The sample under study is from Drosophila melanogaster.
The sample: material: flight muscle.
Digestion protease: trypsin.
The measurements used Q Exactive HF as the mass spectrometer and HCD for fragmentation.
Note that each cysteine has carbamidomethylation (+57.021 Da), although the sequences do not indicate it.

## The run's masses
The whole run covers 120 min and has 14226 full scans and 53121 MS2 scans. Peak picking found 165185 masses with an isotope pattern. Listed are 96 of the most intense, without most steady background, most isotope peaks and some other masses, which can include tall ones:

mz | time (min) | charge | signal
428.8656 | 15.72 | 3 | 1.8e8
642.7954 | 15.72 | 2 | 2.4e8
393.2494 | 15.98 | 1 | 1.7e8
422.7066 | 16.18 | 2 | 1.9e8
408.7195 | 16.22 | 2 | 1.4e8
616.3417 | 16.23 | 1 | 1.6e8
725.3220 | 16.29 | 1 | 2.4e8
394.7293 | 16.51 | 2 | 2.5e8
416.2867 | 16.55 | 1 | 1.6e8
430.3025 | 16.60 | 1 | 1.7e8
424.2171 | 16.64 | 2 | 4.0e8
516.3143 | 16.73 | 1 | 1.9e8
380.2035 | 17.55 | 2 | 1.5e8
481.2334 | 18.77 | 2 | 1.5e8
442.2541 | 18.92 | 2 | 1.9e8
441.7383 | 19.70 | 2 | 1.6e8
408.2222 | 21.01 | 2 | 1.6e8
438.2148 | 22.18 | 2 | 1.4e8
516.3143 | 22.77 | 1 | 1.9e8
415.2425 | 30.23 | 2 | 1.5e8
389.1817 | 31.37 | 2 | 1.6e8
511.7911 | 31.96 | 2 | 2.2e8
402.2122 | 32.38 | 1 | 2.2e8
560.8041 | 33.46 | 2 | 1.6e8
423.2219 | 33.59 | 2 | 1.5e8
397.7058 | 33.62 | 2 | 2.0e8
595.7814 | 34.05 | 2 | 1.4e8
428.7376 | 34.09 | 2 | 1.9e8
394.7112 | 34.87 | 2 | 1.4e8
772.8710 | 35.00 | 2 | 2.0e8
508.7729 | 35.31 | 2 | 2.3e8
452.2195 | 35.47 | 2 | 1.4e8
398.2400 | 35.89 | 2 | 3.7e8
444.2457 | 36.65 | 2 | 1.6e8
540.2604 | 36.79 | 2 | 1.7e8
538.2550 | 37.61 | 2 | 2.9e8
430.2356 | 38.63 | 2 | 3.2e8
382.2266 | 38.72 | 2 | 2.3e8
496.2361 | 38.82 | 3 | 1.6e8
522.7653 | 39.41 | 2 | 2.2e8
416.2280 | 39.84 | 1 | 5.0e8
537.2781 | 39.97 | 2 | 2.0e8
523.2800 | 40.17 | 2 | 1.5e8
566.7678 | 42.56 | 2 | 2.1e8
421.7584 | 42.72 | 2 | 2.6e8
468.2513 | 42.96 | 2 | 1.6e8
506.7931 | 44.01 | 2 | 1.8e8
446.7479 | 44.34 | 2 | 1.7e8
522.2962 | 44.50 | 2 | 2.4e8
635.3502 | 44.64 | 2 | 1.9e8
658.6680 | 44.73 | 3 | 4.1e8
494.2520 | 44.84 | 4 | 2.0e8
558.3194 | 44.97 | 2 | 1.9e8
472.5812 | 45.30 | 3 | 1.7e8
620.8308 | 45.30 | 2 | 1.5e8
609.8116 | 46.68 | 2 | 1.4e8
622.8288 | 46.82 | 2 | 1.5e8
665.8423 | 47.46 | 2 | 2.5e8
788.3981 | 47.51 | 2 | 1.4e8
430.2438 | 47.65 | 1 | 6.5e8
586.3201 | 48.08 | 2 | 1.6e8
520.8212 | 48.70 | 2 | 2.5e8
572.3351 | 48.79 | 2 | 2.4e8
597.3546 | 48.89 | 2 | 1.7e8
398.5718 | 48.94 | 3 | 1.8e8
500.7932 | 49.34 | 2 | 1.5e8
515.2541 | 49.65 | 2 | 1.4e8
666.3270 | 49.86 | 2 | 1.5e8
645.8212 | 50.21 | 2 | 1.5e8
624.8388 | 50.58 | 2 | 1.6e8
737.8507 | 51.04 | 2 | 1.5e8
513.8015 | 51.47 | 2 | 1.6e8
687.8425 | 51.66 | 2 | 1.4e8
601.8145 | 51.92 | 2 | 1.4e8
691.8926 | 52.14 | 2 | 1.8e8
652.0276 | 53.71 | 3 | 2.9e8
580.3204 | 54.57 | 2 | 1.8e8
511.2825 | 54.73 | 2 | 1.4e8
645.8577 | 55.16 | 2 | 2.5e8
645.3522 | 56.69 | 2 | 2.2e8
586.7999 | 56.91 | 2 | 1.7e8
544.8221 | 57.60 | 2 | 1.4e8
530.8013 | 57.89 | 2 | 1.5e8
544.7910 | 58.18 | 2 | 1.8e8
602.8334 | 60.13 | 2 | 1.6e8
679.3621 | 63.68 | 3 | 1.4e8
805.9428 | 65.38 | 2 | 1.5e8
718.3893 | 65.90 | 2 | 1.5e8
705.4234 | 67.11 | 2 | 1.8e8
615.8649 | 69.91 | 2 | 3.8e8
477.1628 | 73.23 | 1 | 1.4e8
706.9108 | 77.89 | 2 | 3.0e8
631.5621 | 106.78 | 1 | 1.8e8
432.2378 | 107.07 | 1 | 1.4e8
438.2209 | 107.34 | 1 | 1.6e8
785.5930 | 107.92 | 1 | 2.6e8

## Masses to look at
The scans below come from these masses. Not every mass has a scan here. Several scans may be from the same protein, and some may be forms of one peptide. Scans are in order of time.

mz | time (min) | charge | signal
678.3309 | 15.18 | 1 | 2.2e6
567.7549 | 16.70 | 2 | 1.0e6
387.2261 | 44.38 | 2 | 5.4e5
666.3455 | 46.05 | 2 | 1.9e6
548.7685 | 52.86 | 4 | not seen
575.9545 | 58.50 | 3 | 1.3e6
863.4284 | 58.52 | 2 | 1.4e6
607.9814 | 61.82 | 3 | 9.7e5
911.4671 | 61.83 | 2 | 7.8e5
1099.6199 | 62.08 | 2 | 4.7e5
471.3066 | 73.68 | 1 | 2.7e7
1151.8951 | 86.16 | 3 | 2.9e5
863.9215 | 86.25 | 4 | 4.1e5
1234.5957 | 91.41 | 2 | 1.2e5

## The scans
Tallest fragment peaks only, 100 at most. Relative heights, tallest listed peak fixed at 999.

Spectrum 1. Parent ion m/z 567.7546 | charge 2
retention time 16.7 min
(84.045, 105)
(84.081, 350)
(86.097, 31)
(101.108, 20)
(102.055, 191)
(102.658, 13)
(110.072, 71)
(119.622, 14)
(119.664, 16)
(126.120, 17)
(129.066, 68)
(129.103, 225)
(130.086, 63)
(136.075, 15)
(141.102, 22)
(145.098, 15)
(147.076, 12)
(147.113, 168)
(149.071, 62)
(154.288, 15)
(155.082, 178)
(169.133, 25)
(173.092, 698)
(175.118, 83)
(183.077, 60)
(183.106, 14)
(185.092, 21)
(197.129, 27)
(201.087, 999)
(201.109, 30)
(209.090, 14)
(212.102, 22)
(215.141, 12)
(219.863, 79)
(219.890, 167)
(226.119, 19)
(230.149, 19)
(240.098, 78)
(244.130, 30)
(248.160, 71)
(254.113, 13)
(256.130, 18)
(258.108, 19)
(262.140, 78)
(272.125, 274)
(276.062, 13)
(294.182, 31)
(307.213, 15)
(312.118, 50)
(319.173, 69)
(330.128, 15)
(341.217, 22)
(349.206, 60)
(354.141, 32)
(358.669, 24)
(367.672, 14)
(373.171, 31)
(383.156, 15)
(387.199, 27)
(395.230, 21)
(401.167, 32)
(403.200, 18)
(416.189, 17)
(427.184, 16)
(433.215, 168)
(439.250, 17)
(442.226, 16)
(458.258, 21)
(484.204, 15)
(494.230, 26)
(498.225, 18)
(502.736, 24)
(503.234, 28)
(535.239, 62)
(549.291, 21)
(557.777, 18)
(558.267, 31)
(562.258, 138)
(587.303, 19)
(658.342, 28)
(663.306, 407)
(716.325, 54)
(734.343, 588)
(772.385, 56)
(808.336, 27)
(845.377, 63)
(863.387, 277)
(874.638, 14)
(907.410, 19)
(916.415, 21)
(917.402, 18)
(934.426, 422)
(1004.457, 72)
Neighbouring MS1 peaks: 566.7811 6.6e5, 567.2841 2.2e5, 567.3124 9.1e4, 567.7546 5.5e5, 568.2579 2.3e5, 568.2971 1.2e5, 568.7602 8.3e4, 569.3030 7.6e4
Top hit: AEAEATENGSR [99%]
From: Pericardine (prc, Q9U617)
Assigned peaks: imm. E-H2O (84.045) | imm. E (102.055) | a2 (173.092) | y1 (175.118) | b2-H2O (183.077) | b2 (201.087) | a3 (244.130) | b3-H2O (254.113) | b3 (272.125) | int(EAE-H2O) (312.118) | y3 (319.173) | int(EAE) (330.128) | y7-H2O 2+ (358.669) | y7 2+ (367.672) | a4 (373.171) | b4-H2O (383.156) | b4 (401.167) | y4-NH3 (416.189) | y4 (433.215) | y5 (562.258) | y6 (663.306) | y7 (734.343) | y8-H2O (845.377) | y8 (863.387) | y9-H2O (916.415) | y9-NH3 (917.402) | y9 (934.426)

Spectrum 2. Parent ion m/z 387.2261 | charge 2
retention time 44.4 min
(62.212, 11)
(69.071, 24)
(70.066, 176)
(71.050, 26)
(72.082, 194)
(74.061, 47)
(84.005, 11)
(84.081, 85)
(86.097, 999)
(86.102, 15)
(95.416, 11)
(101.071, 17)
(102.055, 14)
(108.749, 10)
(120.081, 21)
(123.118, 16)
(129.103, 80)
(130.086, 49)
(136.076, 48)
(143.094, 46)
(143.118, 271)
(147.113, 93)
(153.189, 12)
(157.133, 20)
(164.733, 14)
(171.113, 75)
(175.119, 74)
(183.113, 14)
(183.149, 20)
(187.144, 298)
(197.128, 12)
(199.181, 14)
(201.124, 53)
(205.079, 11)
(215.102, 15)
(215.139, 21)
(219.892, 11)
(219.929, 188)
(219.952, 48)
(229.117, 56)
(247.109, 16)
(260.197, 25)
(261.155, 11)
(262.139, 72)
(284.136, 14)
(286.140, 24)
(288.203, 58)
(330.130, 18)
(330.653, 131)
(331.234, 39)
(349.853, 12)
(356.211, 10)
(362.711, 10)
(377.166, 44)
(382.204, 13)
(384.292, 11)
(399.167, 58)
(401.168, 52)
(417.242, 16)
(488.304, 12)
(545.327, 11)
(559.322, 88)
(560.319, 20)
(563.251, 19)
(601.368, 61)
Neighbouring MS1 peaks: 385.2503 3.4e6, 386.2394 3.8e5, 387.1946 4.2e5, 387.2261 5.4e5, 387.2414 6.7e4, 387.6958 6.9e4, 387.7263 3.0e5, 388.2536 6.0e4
Top hit: IDVDALK [20%] / DLDVAIK [15%]
From: Muscle-specific protein 300 kDa (Msp300, M9MRD1), if the peptide is right
Assigned peaks, assuming the first: imm. V (72.082) | imm. K-NH3 (84.081) | imm. L/I (86.097) | y1-H2O (129.103) | y1-NH3 (130.086) | y1 (147.113) | a2 (201.124) | b2 (229.117) | y2 (260.197) | int(VDA) (286.140) | int(DVD) (330.130) | y3 (331.234) | int(DVDA) (401.168) | y5 (545.327)

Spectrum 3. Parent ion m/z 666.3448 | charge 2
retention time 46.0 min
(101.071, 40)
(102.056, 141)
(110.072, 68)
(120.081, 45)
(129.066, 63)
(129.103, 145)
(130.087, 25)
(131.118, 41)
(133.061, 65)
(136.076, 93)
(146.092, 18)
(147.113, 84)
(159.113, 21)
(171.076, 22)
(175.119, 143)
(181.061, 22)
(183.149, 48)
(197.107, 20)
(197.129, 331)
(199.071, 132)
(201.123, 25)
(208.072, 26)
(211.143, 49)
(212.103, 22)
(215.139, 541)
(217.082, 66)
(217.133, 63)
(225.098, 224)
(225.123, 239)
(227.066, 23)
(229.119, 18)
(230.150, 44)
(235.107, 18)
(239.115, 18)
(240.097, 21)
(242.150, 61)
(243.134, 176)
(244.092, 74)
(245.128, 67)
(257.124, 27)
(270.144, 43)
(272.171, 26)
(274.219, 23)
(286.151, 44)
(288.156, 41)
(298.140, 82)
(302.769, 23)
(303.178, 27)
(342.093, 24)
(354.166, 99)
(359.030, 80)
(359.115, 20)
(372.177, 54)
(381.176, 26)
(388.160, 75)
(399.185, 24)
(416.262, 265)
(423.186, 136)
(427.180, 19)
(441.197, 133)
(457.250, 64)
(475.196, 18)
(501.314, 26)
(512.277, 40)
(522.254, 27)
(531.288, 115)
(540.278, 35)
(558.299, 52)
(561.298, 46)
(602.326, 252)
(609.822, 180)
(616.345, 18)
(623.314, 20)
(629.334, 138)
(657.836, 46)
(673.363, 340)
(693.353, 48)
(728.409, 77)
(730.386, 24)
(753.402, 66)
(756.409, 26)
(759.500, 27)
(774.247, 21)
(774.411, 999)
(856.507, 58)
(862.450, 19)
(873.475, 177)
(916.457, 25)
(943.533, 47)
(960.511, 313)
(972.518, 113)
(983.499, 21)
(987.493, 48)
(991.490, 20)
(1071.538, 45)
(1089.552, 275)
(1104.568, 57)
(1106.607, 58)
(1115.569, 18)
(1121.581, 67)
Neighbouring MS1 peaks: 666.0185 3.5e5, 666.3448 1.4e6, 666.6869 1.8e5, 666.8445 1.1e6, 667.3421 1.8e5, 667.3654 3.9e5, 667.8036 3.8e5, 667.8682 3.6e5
Top hit: EIESVTAADIQR [99%]
From: Mitochondrial-processing peptidase subunit alpha (Mppa, Q7K3W2)
Assigned peaks: imm. Q (101.071) | a1 (102.056) | y1 (175.119) | int(ES-H2O) (199.071) | int(VT) (201.123) | a2 (215.139) | int(ES) (217.082) | b2-H2O (225.123) | int(DI) (229.119) | int(IQ) (242.150) | b2 (243.134) | int(SVT-H2O) (270.144) | y2-NH3 (286.151) | int(SVT) (288.156) | y2 (303.178) | b3-H2O (354.166) | b3 (372.177) | y3 (416.262) | b4-H2O (441.197) | y4 (531.288) | y5 (602.326) | prec-NH3 2+ (657.836) | y6 (673.363) | y7 (774.411) | y8 (873.475) | y9 (960.511) | y10-H2O (1071.538) | y10 (1089.552)

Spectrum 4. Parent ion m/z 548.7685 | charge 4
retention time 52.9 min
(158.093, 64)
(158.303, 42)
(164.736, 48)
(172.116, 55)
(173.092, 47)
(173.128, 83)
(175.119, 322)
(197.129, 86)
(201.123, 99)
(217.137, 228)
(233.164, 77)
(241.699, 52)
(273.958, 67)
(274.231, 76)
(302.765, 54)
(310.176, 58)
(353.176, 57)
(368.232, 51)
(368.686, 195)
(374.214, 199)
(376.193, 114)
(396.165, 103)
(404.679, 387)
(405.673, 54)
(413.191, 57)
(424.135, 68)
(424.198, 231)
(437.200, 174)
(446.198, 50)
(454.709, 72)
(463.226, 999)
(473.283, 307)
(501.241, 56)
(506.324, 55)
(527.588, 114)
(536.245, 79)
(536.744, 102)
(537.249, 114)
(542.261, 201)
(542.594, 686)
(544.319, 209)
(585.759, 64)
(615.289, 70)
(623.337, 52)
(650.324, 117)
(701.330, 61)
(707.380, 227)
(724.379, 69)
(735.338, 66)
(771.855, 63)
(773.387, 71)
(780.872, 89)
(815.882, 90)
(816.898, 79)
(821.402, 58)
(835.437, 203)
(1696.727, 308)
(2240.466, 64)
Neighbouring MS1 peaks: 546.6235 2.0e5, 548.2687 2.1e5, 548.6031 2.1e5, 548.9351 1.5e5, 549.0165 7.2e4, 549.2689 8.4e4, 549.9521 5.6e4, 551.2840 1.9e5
Top hit: GDIHNLPEMSHITNAVSGSGR [90%]
From: Mitochondrial-processing peptidase subunit alpha (Mppa, Q7K3W2)
Assigned peaks: y1-NH3 (158.093) | y1 (175.119) | y4 (376.193) | y5-NH3 (446.198) | y5 (463.226) | b5 (537.249) | b6 (650.324) | y15 2+ (771.855) | b15 2+ (815.882)

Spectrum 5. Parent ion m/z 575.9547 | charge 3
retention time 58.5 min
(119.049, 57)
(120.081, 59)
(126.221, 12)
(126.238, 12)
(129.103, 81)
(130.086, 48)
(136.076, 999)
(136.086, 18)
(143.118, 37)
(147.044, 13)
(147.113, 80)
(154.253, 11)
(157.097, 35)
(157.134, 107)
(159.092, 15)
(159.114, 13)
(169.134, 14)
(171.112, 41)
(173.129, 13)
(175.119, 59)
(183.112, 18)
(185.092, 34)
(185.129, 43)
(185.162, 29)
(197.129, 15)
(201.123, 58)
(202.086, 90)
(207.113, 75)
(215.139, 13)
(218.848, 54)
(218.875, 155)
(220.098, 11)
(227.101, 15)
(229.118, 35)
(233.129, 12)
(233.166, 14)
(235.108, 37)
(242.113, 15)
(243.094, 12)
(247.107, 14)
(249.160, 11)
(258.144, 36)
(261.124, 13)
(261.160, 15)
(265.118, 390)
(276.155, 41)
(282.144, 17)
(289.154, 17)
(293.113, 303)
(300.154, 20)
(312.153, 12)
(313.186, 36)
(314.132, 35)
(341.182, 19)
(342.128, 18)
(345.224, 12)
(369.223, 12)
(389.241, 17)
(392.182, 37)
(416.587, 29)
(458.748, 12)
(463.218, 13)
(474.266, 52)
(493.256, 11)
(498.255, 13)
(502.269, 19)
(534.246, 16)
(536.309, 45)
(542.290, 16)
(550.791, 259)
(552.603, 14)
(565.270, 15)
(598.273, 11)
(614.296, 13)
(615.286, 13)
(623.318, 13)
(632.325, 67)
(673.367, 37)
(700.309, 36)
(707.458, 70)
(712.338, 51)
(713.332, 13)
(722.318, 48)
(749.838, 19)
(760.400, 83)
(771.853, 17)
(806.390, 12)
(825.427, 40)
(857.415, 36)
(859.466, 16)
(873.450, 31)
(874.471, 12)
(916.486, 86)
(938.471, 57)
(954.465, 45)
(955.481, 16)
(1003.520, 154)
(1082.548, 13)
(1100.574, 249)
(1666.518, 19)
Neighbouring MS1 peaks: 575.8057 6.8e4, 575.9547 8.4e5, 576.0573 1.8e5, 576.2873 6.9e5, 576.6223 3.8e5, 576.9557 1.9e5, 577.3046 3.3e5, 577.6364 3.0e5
Top hit: YEVAYPSGVSHFLEK [99%]
From: Mitochondrial-processing peptidase subunit alpha (Mppa, Q7K3W2)
Assigned peaks: imm. F (120.081) | y1-H2O (129.103) | y1-NH3 (130.086) | imm. Y (136.076) | int(VA-CO) (143.118) | y1 (147.113) | int(GV) (157.097) | int(VA) (171.112) | int(PS) (185.092) | int(EV-CO) (201.123) | int(AY-CO) (207.113) | int(EV) (229.118) | int(YP-CO) (233.129) | int(FL-CO) (233.166) | int(AY) (235.108) | int(PSG) (242.113) | y2-H2O (258.144) | int(YP) (261.124) | int(FL) (261.160) | a2 (265.118) | y2 (276.155) | int(EVA-H2O) (282.144) | b2 (293.113) | int(EVA) (300.154) | int(PSGV) (341.182) | y3 (389.241) | b3 (392.182) | y8 2+ (458.748) | b4 (463.218) | y9-H2O 2+ (493.256) | y9 2+ (502.269) | y4 (536.309) | y10 2+ (550.791) | int(PSGVSH) (565.270) | y11-H2O 2+ (623.318) | y11 2+ (632.325) | y5 (673.367) | y6 (760.400) | y7 (859.466) | y8 (916.486) | y9 (1003.520) | y10 (1100.574)

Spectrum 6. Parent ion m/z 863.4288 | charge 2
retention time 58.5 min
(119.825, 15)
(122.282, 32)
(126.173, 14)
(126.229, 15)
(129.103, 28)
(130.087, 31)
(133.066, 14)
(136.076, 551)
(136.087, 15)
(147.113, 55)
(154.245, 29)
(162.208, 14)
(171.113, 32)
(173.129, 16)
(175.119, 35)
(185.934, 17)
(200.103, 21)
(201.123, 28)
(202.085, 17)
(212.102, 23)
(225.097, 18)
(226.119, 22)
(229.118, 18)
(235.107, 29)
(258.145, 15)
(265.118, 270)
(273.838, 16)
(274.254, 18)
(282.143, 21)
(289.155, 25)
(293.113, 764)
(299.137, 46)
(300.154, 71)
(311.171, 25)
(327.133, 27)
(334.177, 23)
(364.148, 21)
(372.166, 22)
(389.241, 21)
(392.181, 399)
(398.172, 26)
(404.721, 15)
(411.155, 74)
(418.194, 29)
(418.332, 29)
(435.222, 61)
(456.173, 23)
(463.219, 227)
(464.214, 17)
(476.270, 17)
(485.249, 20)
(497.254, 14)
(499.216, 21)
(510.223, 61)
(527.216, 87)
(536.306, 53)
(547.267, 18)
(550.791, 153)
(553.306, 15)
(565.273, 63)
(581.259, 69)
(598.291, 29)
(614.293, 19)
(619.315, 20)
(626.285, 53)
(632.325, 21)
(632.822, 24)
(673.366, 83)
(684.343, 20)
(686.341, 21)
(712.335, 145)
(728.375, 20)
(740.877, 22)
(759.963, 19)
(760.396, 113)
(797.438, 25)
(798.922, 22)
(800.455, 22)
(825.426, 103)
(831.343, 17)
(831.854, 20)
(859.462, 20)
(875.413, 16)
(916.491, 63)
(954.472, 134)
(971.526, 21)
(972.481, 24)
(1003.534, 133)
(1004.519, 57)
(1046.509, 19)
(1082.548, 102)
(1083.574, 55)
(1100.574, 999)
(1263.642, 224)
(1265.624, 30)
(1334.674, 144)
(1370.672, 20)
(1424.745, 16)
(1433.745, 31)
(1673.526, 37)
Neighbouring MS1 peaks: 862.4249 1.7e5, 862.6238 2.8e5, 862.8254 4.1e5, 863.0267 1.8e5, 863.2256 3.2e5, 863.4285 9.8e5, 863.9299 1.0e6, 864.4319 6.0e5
Same neutral mass as scan 5, in a different charge state and at about the same time. The peaks in common include scan 5's y5, y6, y7, y8, y9, y10, y10 2+ and y11 2+.
Top hit: YEVAYPSGVSHFLEK [99%]
From: Mitochondrial-processing peptidase subunit alpha (Mppa, Q7K3W2)
Assigned peaks: y1-H2O (129.103) | y1-NH3 (130.087) | imm. Y (136.076) | y1 (147.113) | int(VA) (171.113) | int(EV-CO) (201.123) | int(SH) (225.097) | int(EV) (229.118) | int(AY) (235.107) | y2-H2O (258.145) | a2 (265.118) | int(EVA-H2O) (282.143) | b2 (293.113) | int(EVA) (300.154) | int(VAY) (334.177) | int(SHF) (372.166) | y3 (389.241) | b3 (392.181) | a4 (435.222) | b4 (463.219) | int(SHFL) (485.249) | y4 (536.306) | y10 2+ (550.791) | int(PSGVSH) (565.273) | a5 (598.291) | b5 (626.285) | y11 2+ (632.325) | y11 2+ isotope (632.822) | y5 (673.366) | y6 (760.396) | y7 (859.462) | y8 (916.491) | y9 (1003.534) | y10-H2O (1082.548) | y10 (1100.574) | y11 (1263.642) | y12 (1334.674) | y13 (1433.745)

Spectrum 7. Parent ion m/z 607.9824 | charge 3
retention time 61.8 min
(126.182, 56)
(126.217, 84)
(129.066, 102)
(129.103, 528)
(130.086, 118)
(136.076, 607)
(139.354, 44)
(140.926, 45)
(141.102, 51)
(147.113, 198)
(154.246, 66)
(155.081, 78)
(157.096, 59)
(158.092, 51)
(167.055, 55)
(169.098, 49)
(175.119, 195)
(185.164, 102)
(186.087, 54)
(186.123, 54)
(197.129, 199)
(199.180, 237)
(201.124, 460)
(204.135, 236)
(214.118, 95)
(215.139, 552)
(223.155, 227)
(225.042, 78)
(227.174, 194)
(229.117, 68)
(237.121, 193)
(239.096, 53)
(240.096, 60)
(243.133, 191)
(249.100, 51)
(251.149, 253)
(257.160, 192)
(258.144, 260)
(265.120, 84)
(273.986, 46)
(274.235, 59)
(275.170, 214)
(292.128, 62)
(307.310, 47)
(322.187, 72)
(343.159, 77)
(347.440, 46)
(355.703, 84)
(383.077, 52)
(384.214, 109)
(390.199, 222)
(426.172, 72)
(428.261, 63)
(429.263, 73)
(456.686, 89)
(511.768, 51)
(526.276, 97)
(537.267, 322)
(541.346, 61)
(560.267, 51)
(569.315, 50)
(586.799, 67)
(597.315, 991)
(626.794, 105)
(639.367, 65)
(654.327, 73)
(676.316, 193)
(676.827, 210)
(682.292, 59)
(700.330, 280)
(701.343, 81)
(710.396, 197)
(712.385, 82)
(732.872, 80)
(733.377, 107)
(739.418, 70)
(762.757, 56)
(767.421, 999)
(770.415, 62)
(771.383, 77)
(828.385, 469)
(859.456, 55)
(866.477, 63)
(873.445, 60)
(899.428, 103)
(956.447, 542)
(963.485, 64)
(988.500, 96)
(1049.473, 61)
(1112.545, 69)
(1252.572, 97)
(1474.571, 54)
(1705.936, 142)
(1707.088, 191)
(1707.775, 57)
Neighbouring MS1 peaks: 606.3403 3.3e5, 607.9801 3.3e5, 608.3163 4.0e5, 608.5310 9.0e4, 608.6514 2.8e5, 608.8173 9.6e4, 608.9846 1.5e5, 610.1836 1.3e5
Top hit: HIAFGAIGVGAGAYFDQK [99%]
From: NADH dehydrogenase [ubiquinone] 1 subunit C2 (ND-B14.5B, Q9VQM2)
Assigned peaks: int(GA) (129.066) | y1-H2O (129.103) | y1-NH3 (130.086) | imm. Y (136.076) | y1 (147.113) | int(GV) (157.096) | int(GAG) (186.087) | int(GVG) (214.118) | a2 (223.155) | b2 (251.149) | y2-H2O (257.160) | y2-NH3 (258.144) | y2 (275.170) | int(GAY) (292.128) | b3 (322.187) | b7 2+ (355.703) | b8 2+ (384.214) | y3 (390.199) | b5 (526.276) | y4 (537.267) | b6 (597.315) | y5 (700.330) | b7 (710.396) | b8 (767.421) | y7 (828.385) | b9 (866.477) | y8 (899.428) | y9 (956.447) | y11 (1112.545)

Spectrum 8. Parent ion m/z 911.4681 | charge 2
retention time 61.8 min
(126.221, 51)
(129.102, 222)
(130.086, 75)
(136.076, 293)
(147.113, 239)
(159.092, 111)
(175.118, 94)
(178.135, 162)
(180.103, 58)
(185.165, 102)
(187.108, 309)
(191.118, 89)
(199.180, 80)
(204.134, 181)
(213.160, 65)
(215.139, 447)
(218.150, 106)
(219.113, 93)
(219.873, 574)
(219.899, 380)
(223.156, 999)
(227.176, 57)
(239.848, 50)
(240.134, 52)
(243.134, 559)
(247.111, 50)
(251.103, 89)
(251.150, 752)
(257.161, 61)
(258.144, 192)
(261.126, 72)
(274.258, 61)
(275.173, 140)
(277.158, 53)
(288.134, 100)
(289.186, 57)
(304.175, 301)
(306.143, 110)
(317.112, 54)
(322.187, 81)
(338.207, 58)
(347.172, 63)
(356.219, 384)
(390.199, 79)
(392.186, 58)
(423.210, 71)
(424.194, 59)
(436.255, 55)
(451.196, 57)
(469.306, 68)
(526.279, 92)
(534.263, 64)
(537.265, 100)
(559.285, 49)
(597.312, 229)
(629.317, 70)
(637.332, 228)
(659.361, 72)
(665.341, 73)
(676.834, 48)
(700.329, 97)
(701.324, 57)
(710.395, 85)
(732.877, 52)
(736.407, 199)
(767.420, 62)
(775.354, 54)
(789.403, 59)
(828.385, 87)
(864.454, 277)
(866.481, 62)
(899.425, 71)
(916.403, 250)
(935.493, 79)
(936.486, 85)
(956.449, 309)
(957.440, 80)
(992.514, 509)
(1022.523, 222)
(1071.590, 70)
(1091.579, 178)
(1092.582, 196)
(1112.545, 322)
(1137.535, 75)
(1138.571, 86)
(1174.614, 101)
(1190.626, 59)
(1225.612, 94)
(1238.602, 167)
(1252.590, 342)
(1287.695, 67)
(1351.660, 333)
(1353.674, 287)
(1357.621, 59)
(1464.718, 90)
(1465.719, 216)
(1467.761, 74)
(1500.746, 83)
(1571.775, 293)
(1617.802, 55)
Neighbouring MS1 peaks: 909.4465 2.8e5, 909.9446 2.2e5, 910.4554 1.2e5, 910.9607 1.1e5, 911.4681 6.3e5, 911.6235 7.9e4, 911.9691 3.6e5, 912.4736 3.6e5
Same neutral mass as scan 7, in a different charge state and at about the same time. Recurring here: that scan's y2, y3, y4, y5, y7, y8, y9 and y11.
Top hit: HIAFGAIGVGAGAYFDQK [99%]
From: NADH dehydrogenase [ubiquinone] 1 subunit C2 (ND-B14.5B, Q9VQM2)
Assigned peaks: y1-H2O (129.102) | y1-NH3 (130.086) | imm. Y (136.076) | y1 (147.113) | a2 (223.156) | b2 (251.150) | y2-H2O (257.161) | y2-NH3 (258.144) | y2 (275.173) | b3-H2O (304.175) | b3 (322.187) | int(AFGA) (347.172) | y3 (390.199) | b5 (526.279) | y4 (537.265) | b6 (597.312) | y5 (700.329) | b7 (710.395) | b8 (767.420) | y7 (828.385) | b9 (866.481) | y8 (899.425) | y9 (956.449) | y11 (1112.545) | y12 (1225.612) | y14 (1353.674) | y15 (1500.746) | y16 (1571.775)

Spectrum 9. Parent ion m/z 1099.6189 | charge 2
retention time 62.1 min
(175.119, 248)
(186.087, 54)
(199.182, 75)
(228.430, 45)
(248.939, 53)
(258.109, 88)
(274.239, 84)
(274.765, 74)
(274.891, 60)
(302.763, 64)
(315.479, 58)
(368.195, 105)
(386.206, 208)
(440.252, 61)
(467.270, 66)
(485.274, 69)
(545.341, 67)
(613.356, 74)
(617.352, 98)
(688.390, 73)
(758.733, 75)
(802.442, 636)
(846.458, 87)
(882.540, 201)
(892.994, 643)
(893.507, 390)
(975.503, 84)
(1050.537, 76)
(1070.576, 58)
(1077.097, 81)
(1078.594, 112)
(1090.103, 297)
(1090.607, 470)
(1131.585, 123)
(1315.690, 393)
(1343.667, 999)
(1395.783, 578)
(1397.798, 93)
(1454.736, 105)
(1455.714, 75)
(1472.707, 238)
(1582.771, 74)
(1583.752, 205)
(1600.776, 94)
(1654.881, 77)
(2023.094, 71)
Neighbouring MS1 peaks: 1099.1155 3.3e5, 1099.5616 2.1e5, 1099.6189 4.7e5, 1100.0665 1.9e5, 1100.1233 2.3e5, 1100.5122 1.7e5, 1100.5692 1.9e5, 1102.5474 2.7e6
Top hit: LLADVTLRPTLSDQEVSLAR isolated at M+1 [90%]
From: Mitochondrial-processing peptidase subunit alpha (Mppa, Q7K3W2)
Assigned peaks: y1 (175.119) | a2 (199.182) | int(QE) (258.109) | y5 (545.341) | b6 (613.356) | y7 (802.442) | b8 (882.540) | y16 2+ (892.994) | prec-H2O 2+ (1090.103) | prec-NH3 2+ (1090.607) | y12 (1315.690) | b13 (1395.783) | b19 (2023.094)

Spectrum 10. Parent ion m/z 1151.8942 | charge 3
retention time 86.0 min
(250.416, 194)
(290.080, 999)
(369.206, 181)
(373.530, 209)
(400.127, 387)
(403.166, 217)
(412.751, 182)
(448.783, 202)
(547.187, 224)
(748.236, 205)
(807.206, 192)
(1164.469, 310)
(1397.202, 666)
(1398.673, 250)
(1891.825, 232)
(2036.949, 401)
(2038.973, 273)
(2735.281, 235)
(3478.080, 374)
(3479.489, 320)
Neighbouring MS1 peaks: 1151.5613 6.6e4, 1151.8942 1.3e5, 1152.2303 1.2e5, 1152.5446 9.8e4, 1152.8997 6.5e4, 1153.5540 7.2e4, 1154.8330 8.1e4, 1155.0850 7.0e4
Top hit: EQCEIPIYAAAGLPELAHVILGFEGCSHQDK isolated at M+1 [60%]
From: Mitochondrial-processing peptidase subunit alpha (Mppa, Q7K3W2), if the peptide is right
Assigned peaks: b3-H2O (400.127) | int(CEI) (403.166) | b4 (547.187) | y10 (1164.469) | y26 2+ (1397.202) | b13-H2O (1398.673) | y18 (2036.949)

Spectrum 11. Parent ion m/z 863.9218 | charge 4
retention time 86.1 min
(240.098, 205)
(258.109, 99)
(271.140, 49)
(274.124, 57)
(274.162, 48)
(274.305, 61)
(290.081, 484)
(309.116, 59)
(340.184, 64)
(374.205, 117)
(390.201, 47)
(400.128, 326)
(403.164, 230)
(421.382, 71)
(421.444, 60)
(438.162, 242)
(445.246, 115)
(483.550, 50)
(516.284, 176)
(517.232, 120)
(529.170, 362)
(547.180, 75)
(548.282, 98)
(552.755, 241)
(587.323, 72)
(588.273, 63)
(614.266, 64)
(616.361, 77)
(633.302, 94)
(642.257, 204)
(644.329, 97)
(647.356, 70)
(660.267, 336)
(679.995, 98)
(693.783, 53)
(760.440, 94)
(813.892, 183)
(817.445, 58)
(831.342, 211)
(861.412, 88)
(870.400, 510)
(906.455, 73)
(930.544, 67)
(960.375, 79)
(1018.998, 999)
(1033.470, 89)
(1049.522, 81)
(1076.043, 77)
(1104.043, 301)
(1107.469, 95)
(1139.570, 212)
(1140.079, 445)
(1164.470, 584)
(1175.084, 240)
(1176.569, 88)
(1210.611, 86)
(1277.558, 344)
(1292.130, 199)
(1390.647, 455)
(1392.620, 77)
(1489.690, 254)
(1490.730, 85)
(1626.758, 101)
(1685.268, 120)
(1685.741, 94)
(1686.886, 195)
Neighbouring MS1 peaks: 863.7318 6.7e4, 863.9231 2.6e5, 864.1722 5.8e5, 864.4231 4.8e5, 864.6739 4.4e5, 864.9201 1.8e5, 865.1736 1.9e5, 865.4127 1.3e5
Top hit: EQCEIPIYAAAGLPELAHVILGFEGCSHQDK [99%]
From: Mitochondrial-processing peptidase subunit alpha (Mppa, Q7K3W2)
Assigned peaks: b2-H2O (240.098) | b2 (258.109) | int(AAAG) (271.140) | int(CE) (290.081) | int(PIY) (374.205) | y3 (390.201) | b3-H2O (400.128) | int(CEI) (403.164) | int(PIYA) (445.246) | int(PIYAA) (516.284) | b4-H2O (529.170) | b4 (547.180) | int(PELAH) (548.282) | int(PIYAAA) (587.323) | b5-H2O (642.257) | int(PELAHV) (647.356) | b5 (660.267) | y14 2+ (813.892) | y7 (831.342) | b7 (870.400) | y8 (960.375) | y18 2+ (1018.998) | b8 (1033.470) | y20 2+ (1104.043) | y9 (1107.469) | y21 2+ (1139.570) | y21 2+ isotope (1140.079) | y10 (1164.470) | y22 2+ (1175.084) | y23 2+ (1210.611) | y11 (1277.558) | y24 2+ (1292.130) | y12 (1390.647) | y13 (1489.690) | y14 (1626.758)

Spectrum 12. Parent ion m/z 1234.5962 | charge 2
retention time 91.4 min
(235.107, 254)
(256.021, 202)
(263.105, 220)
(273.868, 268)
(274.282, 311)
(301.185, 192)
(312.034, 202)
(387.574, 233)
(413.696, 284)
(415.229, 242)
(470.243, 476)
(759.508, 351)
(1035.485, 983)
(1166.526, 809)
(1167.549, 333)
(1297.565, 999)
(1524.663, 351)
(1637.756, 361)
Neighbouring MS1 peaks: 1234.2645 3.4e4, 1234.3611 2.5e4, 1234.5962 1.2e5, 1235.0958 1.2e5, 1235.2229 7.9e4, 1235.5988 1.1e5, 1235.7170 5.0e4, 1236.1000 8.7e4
Top hit: DFVPLCVLNIMMGGGGSFSAGGPGK [90%]
From: Mitochondrial-processing peptidase subunit alpha (Mppa, Q7K3W2)
Assigned peaks: a2 (235.107) | b2 (263.105) | y3 (301.185) | y5 (415.229) | int(VPLC) (470.243) | y13 (1035.485) | y14 (1166.526) | y15 (1297.565) | y17 (1524.663) | y18 (1637.756)

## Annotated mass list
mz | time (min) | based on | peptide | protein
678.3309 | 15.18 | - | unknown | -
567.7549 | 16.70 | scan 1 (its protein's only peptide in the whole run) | AEAEATENGSR | prc (rests on one peptide)
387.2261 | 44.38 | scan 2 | IDVDALK (only a guess) | Msp300, if the peptide is right
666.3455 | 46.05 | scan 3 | EIESVTAADIQR | Mppa
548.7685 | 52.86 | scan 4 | GDIHNLPEMSHITNAVSGSGR | Mppa
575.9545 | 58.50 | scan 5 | YEVAYPSGVSHFLEK | Mppa
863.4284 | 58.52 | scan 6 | YEVAYPSGVSHFLEK | Mppa
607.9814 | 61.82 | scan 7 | HIAFGAIGVGAGAYFDQK | ND-B14.5B
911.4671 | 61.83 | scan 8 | HIAFGAIGVGAGAYFDQK | ND-B14.5B
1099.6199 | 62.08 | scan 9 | LLADVTLRPTLSDQEVSLAR isolated at M+1 | Mppa
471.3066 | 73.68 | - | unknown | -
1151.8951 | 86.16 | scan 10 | EQCEIPIYAAAGLPELAHVILGFEGCSHQDK isolated at M+1 (uncertain) | Mppa, if the peptide is right
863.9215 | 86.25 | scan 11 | EQCEIPIYAAAGLPELAHVILGFEGCSHQDK | Mppa
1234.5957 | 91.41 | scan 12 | DFVPLCVLNIMMGGGGSFSAGGPGK | Mppa

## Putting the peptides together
- Scans 3, 4, 5, 6, 9, 11 and 12: 6 peptides of Mitochondrial-processing peptidase subunit alpha (Mppa, Q7K3W2). These scans cover residues 127-141, 193-212, 332-387, 498-509 and 525-545 of its 556 residues. Scan 10 may belong here too.